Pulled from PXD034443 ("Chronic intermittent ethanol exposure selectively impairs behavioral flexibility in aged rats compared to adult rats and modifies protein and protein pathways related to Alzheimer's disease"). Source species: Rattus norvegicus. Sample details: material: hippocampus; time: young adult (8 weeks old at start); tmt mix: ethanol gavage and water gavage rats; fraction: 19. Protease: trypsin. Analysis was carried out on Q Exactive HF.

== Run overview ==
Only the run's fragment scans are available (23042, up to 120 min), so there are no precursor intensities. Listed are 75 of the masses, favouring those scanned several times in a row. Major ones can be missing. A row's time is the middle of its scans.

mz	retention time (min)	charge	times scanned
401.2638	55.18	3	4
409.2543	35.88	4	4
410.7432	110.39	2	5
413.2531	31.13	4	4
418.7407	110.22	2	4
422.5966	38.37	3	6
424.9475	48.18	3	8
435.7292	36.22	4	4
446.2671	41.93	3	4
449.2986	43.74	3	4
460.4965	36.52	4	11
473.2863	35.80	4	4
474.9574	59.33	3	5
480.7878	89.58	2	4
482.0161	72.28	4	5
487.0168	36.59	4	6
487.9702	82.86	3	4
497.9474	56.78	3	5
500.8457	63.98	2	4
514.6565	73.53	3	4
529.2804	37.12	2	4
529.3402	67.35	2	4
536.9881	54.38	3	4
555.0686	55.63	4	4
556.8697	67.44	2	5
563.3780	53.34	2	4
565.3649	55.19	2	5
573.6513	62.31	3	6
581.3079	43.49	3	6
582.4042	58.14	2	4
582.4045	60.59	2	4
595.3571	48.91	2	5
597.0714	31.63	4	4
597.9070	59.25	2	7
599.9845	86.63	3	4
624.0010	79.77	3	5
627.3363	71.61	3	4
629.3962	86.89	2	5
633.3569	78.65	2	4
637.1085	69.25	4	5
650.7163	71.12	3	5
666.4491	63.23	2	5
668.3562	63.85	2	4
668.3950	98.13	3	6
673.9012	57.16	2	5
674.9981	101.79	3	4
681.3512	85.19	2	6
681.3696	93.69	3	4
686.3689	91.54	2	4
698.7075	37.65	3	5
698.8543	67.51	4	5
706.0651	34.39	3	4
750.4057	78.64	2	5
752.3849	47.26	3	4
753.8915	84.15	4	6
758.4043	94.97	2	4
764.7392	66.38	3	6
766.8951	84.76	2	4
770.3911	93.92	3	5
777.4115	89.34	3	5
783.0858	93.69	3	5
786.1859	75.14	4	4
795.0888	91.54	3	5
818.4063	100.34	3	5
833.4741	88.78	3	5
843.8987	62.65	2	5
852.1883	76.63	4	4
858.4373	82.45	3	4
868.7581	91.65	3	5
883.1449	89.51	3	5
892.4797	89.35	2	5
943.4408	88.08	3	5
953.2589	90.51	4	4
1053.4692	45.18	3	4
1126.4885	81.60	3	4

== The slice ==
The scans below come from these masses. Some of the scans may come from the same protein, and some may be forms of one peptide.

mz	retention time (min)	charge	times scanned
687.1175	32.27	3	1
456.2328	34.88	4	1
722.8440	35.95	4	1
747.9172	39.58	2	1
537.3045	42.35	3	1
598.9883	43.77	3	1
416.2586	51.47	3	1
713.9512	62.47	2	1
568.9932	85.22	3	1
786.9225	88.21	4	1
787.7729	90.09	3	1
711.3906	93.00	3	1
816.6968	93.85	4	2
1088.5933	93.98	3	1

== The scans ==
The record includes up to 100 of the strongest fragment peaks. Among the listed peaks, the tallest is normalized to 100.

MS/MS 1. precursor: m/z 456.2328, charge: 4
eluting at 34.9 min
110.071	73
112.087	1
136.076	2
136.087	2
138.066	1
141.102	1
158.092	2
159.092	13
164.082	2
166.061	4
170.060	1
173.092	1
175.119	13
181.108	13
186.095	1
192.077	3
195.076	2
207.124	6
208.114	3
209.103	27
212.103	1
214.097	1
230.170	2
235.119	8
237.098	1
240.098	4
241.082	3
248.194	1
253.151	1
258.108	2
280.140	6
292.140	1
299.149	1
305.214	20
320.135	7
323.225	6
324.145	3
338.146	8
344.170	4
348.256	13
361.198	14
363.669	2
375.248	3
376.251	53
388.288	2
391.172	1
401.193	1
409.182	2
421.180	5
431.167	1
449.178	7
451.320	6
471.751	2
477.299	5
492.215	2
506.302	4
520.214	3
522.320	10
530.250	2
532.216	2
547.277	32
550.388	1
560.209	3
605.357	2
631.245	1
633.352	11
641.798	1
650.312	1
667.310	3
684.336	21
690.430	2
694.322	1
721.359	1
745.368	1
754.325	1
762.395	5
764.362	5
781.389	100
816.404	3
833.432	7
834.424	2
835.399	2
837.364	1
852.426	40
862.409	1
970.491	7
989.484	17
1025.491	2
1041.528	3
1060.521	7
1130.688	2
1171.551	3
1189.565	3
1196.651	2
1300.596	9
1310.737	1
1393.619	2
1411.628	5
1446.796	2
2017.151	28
What it could be:
* (tmtpro)-AEQEAHAPHWWR, probability 99%
Peak labels: 110.071 immonium H, 112.087 immonium R-NH3, 158.092 y1-NH3, 159.092 immonium W, 175.119 y1, 181.108 internal-AH-CO, 207.124 internal-PH-CO, 209.103 internal-AH, 235.119 internal-PH, 240.098 internal-EQ-H2O, 258.108 internal-EQ, 280.140 internal-AHA, 305.214 tag ion, 320.135 internal-EAH-H2O, 324.145 internal-HW, 338.146 internal-EAH, 344.170 y2-NH3, 348.256 a1, 361.198 y2, 376.251 b1, 409.182 internal-EAHA, 477.299 a2, 530.250 y3-NH3, 547.277 y3, 605.357 a3, 633.352 b3, 650.312 y10-H2O++, 667.310 y4-NH3, 684.336 y4, 745.368 b4-NH3, 762.395 b4, 764.362 y5-NH3, 781.389 y5, 816.404 b5-NH3, 833.432 b5, 835.399 y6-NH3, 852.426 y6, 970.491 b6, 989.484 y7, 1041.528 b7, 1060.521 y8, 1171.551 y9-H2O, 1189.565 y9, 1300.596 y10-NH3

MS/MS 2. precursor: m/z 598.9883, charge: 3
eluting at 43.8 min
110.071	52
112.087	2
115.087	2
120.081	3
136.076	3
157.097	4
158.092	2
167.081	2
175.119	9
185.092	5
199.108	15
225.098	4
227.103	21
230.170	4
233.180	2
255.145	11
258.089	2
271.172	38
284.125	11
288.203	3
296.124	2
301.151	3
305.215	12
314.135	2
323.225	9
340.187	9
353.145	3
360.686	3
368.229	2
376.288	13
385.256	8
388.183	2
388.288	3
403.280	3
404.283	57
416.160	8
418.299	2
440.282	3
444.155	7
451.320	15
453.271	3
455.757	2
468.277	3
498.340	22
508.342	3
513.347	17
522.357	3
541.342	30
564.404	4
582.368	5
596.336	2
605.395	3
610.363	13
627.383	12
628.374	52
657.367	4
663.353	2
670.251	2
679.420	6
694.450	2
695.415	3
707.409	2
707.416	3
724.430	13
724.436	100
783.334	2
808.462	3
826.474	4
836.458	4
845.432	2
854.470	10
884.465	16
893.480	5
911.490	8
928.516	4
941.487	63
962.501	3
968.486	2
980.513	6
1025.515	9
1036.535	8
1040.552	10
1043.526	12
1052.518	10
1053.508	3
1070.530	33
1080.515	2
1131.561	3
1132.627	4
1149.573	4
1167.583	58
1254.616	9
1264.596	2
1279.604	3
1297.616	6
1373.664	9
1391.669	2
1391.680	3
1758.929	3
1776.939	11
What it could be:
* (tmtpro)-VHSPEGC(cam)PEILPR, probability 99%
Peak labels: 110.071 immonium H, 112.087 immonium R-NH3, 157.097 internal-SP-CO, 158.092 y1-NH3, 167.081 internal-SP-H2O, 175.119 y1, 185.092 internal-SP, 199.108 internal-PE-CO, 225.098 internal-HS, 227.103 internal-PE, 255.145 y2-NH3, 258.089 internal-C(cam)P, 271.172 b2++, 284.125 internal-PEG, 296.124 internal-SPE-H2O, 305.215 tag ion, 314.135 internal-SPE, 340.187 internal-PEI, 368.229 y3-NH3, 376.288 a1, 385.256 y3, 404.283 b1, 444.155 internal-PEGC(cam), 453.271 internal-PEIL, 498.340 y4, 513.347 a2, 541.342 b2, 610.363 b3-H2O, 627.383 y5, 628.374 b3, 670.251 internal-PEGC(cam)PE, 707.409 y6-NH3, 707.416 b4-H2O, 724.436 y6, 826.474 a5, 836.458 b5-H2O, 854.470 b5, 884.465 y7, 893.480 b6-H2O, 911.490 b6, 941.487 y8, 1052.518 y9-H2O, 1053.508 b7-H2O, 1070.530 y9, 1149.573 y10-H2O, 1167.583 y10, 1254.616 y11, 1279.604 b9-H2O, 1297.616 b9, 1373.664 y12-H2O, 1391.669 y12

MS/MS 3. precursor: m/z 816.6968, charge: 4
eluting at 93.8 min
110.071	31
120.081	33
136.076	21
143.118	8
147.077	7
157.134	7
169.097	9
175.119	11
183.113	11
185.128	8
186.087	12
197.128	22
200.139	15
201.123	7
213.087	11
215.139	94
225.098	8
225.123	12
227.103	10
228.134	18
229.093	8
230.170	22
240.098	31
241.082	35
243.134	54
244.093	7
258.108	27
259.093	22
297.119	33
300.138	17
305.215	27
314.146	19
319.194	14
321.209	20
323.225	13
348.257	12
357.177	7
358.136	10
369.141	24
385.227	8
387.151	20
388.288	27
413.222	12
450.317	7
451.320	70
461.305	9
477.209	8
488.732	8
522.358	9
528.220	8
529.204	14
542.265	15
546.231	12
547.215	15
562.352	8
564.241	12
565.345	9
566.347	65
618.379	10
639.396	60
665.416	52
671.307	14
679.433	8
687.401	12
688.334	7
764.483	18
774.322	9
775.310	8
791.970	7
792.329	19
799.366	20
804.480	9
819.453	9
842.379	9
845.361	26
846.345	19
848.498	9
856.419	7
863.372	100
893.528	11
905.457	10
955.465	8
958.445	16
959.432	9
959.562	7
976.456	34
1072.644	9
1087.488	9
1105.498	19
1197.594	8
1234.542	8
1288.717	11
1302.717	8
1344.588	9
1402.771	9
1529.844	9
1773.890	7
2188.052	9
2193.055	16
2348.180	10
What it could be:
* ELINNELSHFLEEIK(tmtpro)EQEVVDK(tmtpro), probability 90%
Peak labels: 110.071 immonium H, 120.081 immonium F, 215.139 a2, 225.123 b2-H2O, 243.134 b2, 305.215 tag ion, 357.177 internal-NEL, 358.136 internal-NNE, 369.141 internal-EQE-H2O, 387.151 internal-EQE, 451.320 y1, 566.347 y2, 665.416 y3, 764.483 y4, 791.970 y8++, 804.480 internal-EEIK(tmtpro), 819.453 internal-K(tmtpro)EQE, 893.528 y5, 1197.594 b10

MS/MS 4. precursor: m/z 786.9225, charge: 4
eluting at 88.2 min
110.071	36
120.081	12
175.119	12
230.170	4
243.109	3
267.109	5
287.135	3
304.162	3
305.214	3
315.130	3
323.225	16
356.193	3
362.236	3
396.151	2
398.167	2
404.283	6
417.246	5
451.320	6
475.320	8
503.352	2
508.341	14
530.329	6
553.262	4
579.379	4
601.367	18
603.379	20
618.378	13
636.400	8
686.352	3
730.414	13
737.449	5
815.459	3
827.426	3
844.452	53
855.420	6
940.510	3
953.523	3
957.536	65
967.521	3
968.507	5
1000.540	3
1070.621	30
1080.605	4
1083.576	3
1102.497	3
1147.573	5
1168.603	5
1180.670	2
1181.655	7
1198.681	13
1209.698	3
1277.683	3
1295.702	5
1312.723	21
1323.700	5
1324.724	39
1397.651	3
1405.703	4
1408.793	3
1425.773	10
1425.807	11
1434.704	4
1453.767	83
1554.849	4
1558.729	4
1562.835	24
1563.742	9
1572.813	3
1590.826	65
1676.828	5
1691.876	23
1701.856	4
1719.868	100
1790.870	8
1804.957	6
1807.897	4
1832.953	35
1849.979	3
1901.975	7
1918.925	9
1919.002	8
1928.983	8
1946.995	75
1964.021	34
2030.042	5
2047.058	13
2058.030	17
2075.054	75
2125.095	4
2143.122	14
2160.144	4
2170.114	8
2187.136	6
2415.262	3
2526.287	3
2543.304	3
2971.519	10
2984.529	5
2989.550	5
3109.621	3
What it could be: unassigned

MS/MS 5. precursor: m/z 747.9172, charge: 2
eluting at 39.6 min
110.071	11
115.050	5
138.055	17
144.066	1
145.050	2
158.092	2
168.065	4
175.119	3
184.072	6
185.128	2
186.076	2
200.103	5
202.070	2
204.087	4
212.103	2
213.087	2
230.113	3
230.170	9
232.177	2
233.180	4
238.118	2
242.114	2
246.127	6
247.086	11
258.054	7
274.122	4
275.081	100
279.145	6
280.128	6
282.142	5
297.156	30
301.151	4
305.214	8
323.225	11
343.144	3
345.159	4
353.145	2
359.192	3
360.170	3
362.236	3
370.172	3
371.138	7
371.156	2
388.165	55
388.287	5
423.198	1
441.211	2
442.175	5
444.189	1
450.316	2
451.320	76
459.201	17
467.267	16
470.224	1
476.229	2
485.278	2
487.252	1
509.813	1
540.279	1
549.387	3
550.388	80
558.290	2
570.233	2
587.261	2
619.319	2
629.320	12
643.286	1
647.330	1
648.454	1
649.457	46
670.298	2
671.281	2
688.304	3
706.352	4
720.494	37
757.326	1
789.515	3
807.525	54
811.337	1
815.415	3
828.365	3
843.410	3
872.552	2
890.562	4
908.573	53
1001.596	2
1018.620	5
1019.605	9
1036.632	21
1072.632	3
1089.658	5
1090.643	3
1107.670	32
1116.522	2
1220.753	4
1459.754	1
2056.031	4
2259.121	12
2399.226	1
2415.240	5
What it could be:
* NC(cam)IAQTSAVVK(tmtpro), probability 99%
Peak labels: 185.128 internal-IA, 200.103 internal-AQ, 212.103 internal-QT-H2O, 230.113 internal-QT, 246.127 internal-C(cam)I-CO, 247.086 a2, 258.054 b2-NH3, 274.122 internal-C(cam)I, 275.081 b2, 301.151 internal-AQT, 305.214 tag ion, 345.159 internal-C(cam)IA, 359.192 internal-TSAV, 360.170 a3, 371.138 b3-NH3, 388.165 b3, 442.175 b4-NH3, 451.320 y1, 459.201 b4, 509.813 y7-H2O++, 550.388 y2, 570.233 b5-NH3, 587.261 b5, 649.457 y3, 670.298 b6-H2O, 671.281 b6-NH3, 688.304 b6, 720.494 y4, 757.326 b7-H2O, 789.515 y5-H2O, 807.525 y5, 828.365 b8-H2O, 890.562 y6-H2O, 908.573 y6, 1018.620 y7-H2O, 1019.605 y7-NH3, 1036.632 y7, 1089.658 y8-H2O, 1090.643 y8-NH3, 1107.670 y8, 1220.753 y9

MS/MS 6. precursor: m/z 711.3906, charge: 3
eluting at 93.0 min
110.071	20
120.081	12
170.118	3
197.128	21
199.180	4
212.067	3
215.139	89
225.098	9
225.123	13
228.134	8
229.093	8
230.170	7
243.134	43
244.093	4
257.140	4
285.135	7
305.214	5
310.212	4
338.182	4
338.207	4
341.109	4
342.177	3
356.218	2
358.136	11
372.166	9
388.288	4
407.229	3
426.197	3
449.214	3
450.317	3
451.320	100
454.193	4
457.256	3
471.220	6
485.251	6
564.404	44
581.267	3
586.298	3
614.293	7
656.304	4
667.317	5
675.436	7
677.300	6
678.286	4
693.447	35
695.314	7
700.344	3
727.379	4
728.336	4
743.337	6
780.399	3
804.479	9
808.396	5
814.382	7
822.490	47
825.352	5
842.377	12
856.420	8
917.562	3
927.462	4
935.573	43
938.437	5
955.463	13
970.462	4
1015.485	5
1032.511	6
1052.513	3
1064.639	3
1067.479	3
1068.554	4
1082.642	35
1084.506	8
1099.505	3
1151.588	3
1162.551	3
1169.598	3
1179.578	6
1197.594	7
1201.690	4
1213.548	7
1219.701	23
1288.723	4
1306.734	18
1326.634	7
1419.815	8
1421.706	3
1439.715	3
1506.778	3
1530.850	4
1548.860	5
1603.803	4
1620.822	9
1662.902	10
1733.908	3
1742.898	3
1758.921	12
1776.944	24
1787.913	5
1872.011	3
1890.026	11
Against scan 3, the neutral mass is about 1131.61 Da lighter. Recurring here: scan 3's b2, b10 and y1.
What it could be:
* ELINNELSHFLEEIK(tmtpro), probability 99%
Peak labels: 110.071 immonium H, 120.081 immonium F, 215.139 a2, 225.098 internal-SH, 225.123 b2-H2O, 228.134 internal-IN, 229.093 internal-NN, 243.134 b2, 244.093 internal-NE, 257.140 internal-HF-CO, 285.135 internal-HF, 305.214 tag ion, 338.182 internal-LSH, 338.207 b3-H2O, 342.177 internal-INN, 356.218 b3, 358.136 internal-NNE, 372.166 internal-SHF, 451.320 y1, 471.220 internal-INNE, 485.251 internal-LSHF, 564.404 y2, 675.436 y3-H2O, 693.447 y3, 804.479 y4-H2O, 822.490 y4, 917.562 y5-H2O, 935.573 y5, 1032.511 b9-H2O, 1064.639 y6-H2O, 1082.642 y6, 1169.598 a10, 1179.578 b10-H2O, 1197.594 b10, 1201.690 y7-H2O, 1219.701 y7, 1288.723 y8-H2O, 1306.734 y8, 1419.815 y9, 1421.706 b12-H2O, 1439.715 b12, 1530.850 y10-H2O, 1548.860 y10, 1662.902 y11, 1758.921 y12-H2O, 1776.944 y12, 1872.011 y13-H2O, 1890.026 y13

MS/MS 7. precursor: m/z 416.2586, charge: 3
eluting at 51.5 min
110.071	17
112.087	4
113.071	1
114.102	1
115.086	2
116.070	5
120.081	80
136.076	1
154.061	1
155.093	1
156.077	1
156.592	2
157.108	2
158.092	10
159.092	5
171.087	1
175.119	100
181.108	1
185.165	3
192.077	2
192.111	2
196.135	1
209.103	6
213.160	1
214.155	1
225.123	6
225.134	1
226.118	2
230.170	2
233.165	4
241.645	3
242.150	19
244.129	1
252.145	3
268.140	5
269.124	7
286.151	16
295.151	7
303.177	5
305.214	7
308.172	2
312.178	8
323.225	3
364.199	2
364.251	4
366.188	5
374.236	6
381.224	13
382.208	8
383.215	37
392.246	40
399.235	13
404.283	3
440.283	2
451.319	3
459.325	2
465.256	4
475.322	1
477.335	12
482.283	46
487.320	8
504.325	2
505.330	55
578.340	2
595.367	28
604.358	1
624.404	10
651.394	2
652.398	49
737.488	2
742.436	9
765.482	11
What it could be:
* (tmtpro)-SIFLVAHR, probability 99%
Peak labels: 110.071 immonium H, 112.087 immonium R-NH3, 120.081 immonium F, 156.592 y2++, 157.108 y1-H2O, 158.092 y1-NH3, 175.119 y1, 181.108 internal-AH-CO, 185.165 internal-LV-CO, 192.111 y3++, 209.103 internal-AH, 213.160 internal-LV, 241.645 y4++, 295.151 y2-NH3, 305.214 tag ion, 308.172 internal-VAH, 312.178 y2, 364.251 a1, 366.188 y3-NH3, 383.215 y3, 392.246 b1, 465.256 y4-NH3, 477.335 a2, 482.283 y4, 487.320 b2-H2O, 505.330 b2, 578.340 y5-NH3, 595.367 y5, 624.404 a3, 652.398 b3, 737.488 a4, 742.436 y6, 765.482 b4

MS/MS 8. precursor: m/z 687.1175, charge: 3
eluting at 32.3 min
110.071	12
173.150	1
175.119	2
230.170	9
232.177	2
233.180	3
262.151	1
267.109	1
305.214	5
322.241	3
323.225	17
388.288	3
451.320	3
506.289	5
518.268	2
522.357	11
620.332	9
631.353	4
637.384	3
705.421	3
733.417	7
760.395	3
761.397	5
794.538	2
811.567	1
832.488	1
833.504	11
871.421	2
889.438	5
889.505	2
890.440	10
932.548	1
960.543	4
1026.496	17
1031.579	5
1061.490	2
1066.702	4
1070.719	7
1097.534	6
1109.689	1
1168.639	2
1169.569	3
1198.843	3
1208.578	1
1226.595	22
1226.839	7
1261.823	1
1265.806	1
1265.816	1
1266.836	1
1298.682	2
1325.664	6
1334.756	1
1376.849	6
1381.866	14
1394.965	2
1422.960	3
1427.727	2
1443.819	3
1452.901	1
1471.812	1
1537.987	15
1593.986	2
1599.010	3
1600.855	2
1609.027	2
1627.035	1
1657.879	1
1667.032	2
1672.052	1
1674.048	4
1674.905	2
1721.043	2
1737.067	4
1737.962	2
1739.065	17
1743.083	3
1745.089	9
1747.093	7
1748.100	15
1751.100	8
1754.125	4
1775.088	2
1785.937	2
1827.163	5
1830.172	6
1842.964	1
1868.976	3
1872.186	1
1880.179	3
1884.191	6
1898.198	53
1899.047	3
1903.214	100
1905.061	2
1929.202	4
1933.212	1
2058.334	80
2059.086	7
What it could be:
* (tmtpro)-GK(tmtpro)K(tmtpro)PVDAK(tmtpro), probability 90%
Peak labels: 305.214 tag ion, 451.320 y1, 522.357 y2, 637.384 y3, 794.538 b2, 833.504 y5, 1198.843 a3, 1226.839 b3, 1265.806 y6, 1394.965 a5, 1422.960 b5, 1537.987 b6, 1609.027 b7

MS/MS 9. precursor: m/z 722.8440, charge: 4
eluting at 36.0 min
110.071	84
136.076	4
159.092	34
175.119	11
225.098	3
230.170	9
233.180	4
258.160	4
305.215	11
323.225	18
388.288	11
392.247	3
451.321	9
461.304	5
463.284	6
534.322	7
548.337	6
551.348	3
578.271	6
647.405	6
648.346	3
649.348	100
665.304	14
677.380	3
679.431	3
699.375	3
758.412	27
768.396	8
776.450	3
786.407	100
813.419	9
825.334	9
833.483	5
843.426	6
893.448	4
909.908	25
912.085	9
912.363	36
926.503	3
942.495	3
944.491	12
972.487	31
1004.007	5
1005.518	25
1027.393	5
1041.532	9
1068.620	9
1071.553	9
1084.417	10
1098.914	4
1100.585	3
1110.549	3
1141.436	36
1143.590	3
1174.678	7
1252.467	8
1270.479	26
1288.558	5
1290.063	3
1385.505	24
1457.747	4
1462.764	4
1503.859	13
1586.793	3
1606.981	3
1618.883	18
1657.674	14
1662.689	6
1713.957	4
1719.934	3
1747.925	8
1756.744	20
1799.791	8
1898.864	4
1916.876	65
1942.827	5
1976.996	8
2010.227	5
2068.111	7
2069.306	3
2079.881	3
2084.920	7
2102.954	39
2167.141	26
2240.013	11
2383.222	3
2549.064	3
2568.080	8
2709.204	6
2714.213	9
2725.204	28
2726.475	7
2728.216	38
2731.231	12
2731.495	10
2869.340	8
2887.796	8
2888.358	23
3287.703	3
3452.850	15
What it could be:
* (tmtpro)-SAADHWVK(tmtpro)DEGGDSC(cam)SGC(cam)SVR, probability 99%
Peak labels: 110.071 immonium H, 159.092 immonium W, 175.119 y1, 305.215 tag ion, 392.247 b1, 463.284 b2, 534.322 b3, 548.337 internal-K(tmtpro)D, 578.271 y5, 647.405 internal-VK(tmtpro)D, 649.348 b4, 665.304 y6, 677.380 internal-K(tmtpro)DE, 758.412 a5, 768.396 b5-H2O, 776.450 internal-VK(tmtpro)DE, 786.407 b5, 825.334 y7, 833.483 internal-WVK(tmtpro)D, 912.363 y8, 944.491 a6, 972.487 b6, 1027.393 y9, 1071.553 b7, 1084.417 y10, 1141.436 y11, 1252.467 y12-H2O, 1270.479 y12, 1385.505 y13, 1503.859 b8, 1618.883 b9, 1719.934 a10, 1747.925 b10, 1799.791 y14-H2O, 1898.864 y15-H2O, 1916.876 y15, 1976.996 b13, 2102.954 y16, 2240.013 y17, 2888.358 p

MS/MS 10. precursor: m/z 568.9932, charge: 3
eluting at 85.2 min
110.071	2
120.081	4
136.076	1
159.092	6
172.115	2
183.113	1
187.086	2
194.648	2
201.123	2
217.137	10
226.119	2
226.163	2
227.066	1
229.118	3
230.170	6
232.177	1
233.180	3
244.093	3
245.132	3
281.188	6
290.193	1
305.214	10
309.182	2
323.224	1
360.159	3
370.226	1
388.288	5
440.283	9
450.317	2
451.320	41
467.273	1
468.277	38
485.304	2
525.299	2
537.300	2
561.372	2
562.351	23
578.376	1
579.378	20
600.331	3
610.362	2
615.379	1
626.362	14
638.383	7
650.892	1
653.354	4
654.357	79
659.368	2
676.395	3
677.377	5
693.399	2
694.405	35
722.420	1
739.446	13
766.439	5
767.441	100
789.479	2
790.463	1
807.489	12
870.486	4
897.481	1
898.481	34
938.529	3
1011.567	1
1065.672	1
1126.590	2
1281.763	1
What it could be:
* (tmtpro)-YWLMLDQK(tmtpro), probability 99%
Peak labels: 136.076 immonium Y, 159.092 immonium W, 201.123 internal-LD-CO, 217.137 internal-LM-CO, 226.163 y1++, 229.118 internal-LD, 244.093 internal-DQ, 245.132 internal-LM, 290.193 y2++, 305.214 tag ion, 360.159 internal-MLD, 440.283 a1, 451.320 y1, 468.277 b1, 561.372 y2-H2O, 562.351 y2-NH3, 579.378 y2, 626.362 a2, 654.357 b2, 676.395 y3-H2O, 677.377 y3-NH3, 694.405 y3, 739.446 a3, 767.441 b3, 789.479 y4-H2O, 790.463 y4-NH3, 807.489 y4, 870.486 a4, 898.481 b4, 938.529 y5, 1011.567 b5, 1126.590 b6

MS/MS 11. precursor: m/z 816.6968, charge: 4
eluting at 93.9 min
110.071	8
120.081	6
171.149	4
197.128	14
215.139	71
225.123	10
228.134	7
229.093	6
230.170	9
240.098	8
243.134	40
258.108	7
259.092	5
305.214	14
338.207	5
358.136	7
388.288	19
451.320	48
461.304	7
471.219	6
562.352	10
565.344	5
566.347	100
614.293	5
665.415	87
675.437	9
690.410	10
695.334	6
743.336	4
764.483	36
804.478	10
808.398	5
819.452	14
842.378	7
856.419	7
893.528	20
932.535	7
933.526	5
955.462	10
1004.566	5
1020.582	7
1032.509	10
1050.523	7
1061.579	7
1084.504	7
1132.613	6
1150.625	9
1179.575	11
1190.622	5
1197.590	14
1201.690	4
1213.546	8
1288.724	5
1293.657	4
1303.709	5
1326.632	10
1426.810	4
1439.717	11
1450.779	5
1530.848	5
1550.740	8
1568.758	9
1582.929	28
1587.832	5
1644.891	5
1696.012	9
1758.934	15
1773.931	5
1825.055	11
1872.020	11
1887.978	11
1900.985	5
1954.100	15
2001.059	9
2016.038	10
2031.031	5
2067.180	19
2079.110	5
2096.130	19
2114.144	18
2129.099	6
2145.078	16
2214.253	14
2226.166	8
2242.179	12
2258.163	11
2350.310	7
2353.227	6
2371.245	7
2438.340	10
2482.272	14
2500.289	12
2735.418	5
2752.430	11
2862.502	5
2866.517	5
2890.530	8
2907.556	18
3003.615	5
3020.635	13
The same precursor as scan 3 and at about the same time. Recurring here: scan 3's b2, b10, y1, y2, y3, y4 and y5.
What it could be:
* ELINNELSHFLEEIK(tmtpro)EQEVVDK(tmtpro), probability 99%
Peak labels: 110.071 immonium H, 120.081 immonium F, 215.139 a2, 225.123 b2-H2O, 228.134 internal-IN, 229.093 internal-NN, 240.098 internal-EQ-H2O, 243.134 b2, 258.108 internal-EQ, 259.092 internal-EE, 305.214 tag ion, 338.207 b3-H2O, 358.136 internal-NNE, 451.320 y1, 471.219 internal-INNE, 562.352 internal-K(tmtpro)E, 566.347 y2, 665.415 y3, 675.437 internal-EIK(tmtpro), 690.410 internal-K(tmtpro)EQ, 695.334 b6-H2O, 764.483 y4, 804.478 internal-EEIK(tmtpro), 819.452 internal-K(tmtpro)EQE, 893.528 y5, 1004.566 y6-NH3, 1032.509 b9-H2O, 1050.523 b9, 1132.613 y7-H2O, 1150.625 y7, 1179.575 b10-H2O, 1197.590 b10, 1293.657 b11-NH3, 1439.717 b12, 1550.740 b13-H2O, 1568.758 b13, 1582.929 y8, 1696.012 y9, 1825.055 y10, 1954.100 y11, 2067.180 y12, 2096.130 b15-H2O, 2114.144 b15, 2214.253 y13, 2226.166 b16-NH3, 2353.227 b17-H2O, 2371.245 b17, 2438.340 y15, 2482.272 b18-H2O, 2500.289 b18, 2890.530 y19-H2O, 3003.615 y20-H2O

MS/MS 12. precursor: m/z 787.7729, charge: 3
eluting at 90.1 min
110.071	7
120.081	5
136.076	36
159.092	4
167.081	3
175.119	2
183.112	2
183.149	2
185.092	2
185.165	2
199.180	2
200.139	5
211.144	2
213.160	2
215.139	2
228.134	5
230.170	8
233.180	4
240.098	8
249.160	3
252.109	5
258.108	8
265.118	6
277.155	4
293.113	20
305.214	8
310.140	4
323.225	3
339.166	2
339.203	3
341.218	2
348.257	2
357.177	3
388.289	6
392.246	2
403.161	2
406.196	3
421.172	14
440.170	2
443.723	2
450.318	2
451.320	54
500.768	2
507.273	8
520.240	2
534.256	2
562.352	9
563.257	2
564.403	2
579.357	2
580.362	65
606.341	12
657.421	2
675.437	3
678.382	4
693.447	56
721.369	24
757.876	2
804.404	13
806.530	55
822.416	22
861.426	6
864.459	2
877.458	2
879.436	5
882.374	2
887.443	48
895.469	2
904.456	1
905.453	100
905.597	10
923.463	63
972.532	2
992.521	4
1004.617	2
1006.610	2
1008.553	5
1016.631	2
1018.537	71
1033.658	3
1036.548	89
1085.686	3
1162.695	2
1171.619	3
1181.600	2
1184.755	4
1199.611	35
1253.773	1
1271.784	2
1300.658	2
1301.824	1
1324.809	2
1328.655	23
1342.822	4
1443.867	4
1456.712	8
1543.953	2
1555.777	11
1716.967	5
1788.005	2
What it could be:
* (tmtpro)-SDVDTTLYEQVLLEK(tmtpro), probability 99%
Peak labels: 136.076 immonium Y, 185.165 internal-VL-CO, 200.139 internal-QV-CO, 213.160 internal-VL, 215.139 internal-TL, 228.134 internal-QV, 240.098 internal-EQ-H2O, 249.160 internal-LY-CO, 258.108 internal-EQ, 265.118 internal-YE-CO, 277.155 internal-LY, 293.113 internal-YE, 305.214 tag ion, 339.166 internal-EQV-H2O, 341.218 internal-QVL, 357.177 internal-EQV, 392.246 b1, 403.161 internal-YEQ-H2O, 406.196 internal-LYE, 421.172 internal-YEQ, 451.320 y1, 507.273 b2, 520.240 internal-YEQV, 534.256 internal-LYEQ, 562.352 y2-H2O, 580.362 y2, 606.341 b3, 675.437 y3-H2O, 693.447 y3, 721.369 b4, 804.404 b5-H2O, 806.530 y4, 822.416 b5, 895.469 a6, 905.453 b6-H2O, 905.597 y5, 923.463 b6, 1008.553 a7, 1016.631 y6-NH3, 1018.537 b7-H2O, 1033.658 y6, 1036.548 b7, 1162.695 y7, 1171.619 a8, 1181.600 b8-H2O, 1199.611 b8, 1300.658 a9, 1328.655 b9, 1456.712 b10, 1555.777 b11

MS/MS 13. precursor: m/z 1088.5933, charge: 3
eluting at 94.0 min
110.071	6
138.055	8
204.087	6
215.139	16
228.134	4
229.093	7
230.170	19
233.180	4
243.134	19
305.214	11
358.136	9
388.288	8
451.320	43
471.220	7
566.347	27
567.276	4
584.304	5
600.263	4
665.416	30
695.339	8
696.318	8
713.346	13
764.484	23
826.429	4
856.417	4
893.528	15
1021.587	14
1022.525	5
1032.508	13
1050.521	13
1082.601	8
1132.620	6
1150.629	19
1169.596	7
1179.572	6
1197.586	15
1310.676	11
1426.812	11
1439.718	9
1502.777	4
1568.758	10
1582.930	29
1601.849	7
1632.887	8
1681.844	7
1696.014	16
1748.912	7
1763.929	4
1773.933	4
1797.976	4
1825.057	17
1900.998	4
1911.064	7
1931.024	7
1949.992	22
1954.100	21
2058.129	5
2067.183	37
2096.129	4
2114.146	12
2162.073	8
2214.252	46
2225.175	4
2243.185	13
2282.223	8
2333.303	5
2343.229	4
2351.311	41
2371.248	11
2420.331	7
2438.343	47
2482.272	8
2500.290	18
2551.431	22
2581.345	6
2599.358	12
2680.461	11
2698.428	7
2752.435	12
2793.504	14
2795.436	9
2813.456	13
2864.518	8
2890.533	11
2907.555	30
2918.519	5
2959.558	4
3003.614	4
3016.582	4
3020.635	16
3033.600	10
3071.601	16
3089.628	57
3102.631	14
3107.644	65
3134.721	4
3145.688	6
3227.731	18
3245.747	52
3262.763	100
Same neutral mass as scan 3, at another charge and at about the same time. Shared peaks include that scan's b2, b10, y1, y2, y3, y4 and y5.
What it could be:
* ELINNELSHFLEEIK(tmtpro)EQEVVDK(tmtpro), probability 99%
Peak labels: 110.071 immonium H, 215.139 a2, 228.134 internal-IN, 229.093 internal-NN, 243.134 b2, 305.214 tag ion, 358.136 internal-NNE, 451.320 y1, 471.220 internal-INNE, 566.347 y2, 567.276 b5-NH3, 584.304 b5, 665.416 y3, 695.339 b6-H2O, 696.318 b6-NH3, 713.346 b6, 764.484 y4, 826.429 b7, 893.528 y5, 1021.587 y6, 1022.525 a9, 1032.508 b9-H2O, 1050.521 b9, 1132.620 y7-H2O, 1150.629 y7, 1169.596 a10, 1179.572 b10-H2O, 1197.586 b10, 1310.676 b11, 1439.718 b12, 1568.758 b13, 1582.930 y8, 1681.844 b14, 1696.014 y9, 1825.057 y10, 1954.100 y11, 2067.183 y12, 2096.129 b15-H2O, 2114.146 b15, 2214.252 y13, 2225.175 b16-H2O, 2243.185 b16, 2333.303 y14-H2O, 2351.311 y14, 2371.248 b17, 2420.331 y15-H2O, 2438.343 y15, 2482.272 b18-H2O, 2500.290 b18, 2551.431 y16, 2581.345 b19-H2O, 2599.358 b19, 2680.461 y17, 2698.428 b20, 2795.436 b21-H2O, 2813.456 b21, 2890.533 y19-H2O, 3003.614 y20-H2O, 3134.721 y21

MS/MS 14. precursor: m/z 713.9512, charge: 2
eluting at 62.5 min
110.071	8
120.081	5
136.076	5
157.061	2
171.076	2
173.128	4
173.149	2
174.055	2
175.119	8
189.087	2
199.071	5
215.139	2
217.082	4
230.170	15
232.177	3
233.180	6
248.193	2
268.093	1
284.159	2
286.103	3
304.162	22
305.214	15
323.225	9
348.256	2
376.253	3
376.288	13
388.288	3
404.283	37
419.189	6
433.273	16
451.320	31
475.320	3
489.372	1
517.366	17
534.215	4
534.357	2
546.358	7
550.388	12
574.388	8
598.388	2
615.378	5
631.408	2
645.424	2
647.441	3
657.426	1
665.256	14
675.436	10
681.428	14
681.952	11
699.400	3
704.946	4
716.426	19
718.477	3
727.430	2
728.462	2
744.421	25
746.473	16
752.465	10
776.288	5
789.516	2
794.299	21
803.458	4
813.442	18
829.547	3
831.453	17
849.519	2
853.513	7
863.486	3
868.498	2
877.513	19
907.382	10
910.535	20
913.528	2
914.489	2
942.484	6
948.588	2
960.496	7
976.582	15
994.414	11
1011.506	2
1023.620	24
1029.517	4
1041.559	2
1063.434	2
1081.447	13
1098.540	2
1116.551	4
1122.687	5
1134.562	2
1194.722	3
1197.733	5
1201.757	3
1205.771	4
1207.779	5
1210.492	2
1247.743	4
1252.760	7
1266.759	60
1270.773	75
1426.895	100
What it could be:
* (tmtpro)-VIGTAMVK(tmtpro), probability 99%
Peak labels: 305.214 tag ion, 376.288 a1, 404.283 b1, 451.320 y1, 489.372 a2, 517.366 b2, 550.388 y2, 574.388 b3, 647.441 a4, 657.426 b4-H2O, 675.436 b4, 681.428 y3, 704.946 p-H2O++, 718.477 a5, 728.462 b5-H2O, 746.473 b5, 752.465 y4, 849.519 a6, 853.513 y5, 877.513 b6, 910.535 y6, 948.588 a7, 976.582 b7, 1023.620 y7, 1426.895 p

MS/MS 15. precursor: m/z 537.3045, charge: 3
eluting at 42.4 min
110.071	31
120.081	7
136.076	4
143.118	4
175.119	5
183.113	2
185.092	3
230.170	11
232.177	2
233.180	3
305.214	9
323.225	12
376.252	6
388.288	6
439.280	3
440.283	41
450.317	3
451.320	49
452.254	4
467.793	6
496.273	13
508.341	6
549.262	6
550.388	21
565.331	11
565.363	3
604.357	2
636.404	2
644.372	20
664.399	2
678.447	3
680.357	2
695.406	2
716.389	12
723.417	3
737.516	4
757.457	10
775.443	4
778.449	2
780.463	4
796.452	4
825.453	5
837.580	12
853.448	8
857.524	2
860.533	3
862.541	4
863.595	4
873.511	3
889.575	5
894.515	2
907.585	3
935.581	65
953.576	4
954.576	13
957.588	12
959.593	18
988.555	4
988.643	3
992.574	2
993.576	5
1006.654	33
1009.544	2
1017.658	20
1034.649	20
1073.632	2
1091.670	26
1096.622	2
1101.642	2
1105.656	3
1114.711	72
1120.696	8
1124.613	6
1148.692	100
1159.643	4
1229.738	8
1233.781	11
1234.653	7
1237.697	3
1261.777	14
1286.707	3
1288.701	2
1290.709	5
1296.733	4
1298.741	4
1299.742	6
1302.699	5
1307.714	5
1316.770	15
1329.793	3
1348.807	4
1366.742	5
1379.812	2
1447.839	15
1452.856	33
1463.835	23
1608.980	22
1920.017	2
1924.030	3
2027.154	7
What it could be:
* (tmtpro)-APQDHIGAVLER, probability 90%
Peak labels: 110.071 immonium H, 175.119 y1, 305.214 tag ion, 376.252 b1, 496.273 y9-H2O++, 644.372 y6, 716.389 b4, 757.457 y7, 825.453 a5, 853.448 b5, 894.515 y8, 1009.544 y9, 1234.653 y11

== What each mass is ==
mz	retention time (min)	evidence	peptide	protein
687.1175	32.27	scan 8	(tmtpro)-GK(tmtpro)K(tmtpro)PVDAK(tmtpro)	Rpl4
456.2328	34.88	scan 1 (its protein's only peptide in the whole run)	(tmtpro)-AEQEAHAPHWWR	Mrpl38 (rests on one peptide)
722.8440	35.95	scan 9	(tmtpro)-SAADHWVK(tmtpro)DEGGDSC(cam)SGC(cam)SVR	Wdfy3
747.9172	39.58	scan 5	NC(cam)IAQTSAVVK(tmtpro)	Mix23
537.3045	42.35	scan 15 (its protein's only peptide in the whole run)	(tmtpro)-APQDHIGAVLER	Gnl2 (rests on one peptide)
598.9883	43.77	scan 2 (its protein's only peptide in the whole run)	(tmtpro)-VHSPEGC(cam)PEILPR	Plxna3 (rests on one peptide)
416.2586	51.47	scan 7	(tmtpro)-SIFLVAHR	Spcs2
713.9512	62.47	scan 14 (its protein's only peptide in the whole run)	(tmtpro)-VIGTAMVK(tmtpro)	Mrps17 (rests on one peptide)
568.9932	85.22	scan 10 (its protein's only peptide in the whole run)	(tmtpro)-YWLMLDQK(tmtpro)	Ptges2 (rests on one peptide)
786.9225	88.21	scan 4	no label	-
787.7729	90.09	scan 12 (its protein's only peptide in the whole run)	(tmtpro)-SDVDTTLYEQVLLEK(tmtpro)	Ano10 (rests on one peptide)
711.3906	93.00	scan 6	ELINNELSHFLEEIK(tmtpro)	S100b
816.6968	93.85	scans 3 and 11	ELINNELSHFLEEIK(tmtpro)EQEVVDK(tmtpro)	S100b
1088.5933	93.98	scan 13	ELINNELSHFLEEIK(tmtpro)EQEVVDK(tmtpro)	S100b

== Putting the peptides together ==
- Scans 3, 6, 11 and 13: 2 peptides of Protein S100-B (S100b, P04631). These scans cover residues 35-56 of its 92 residues.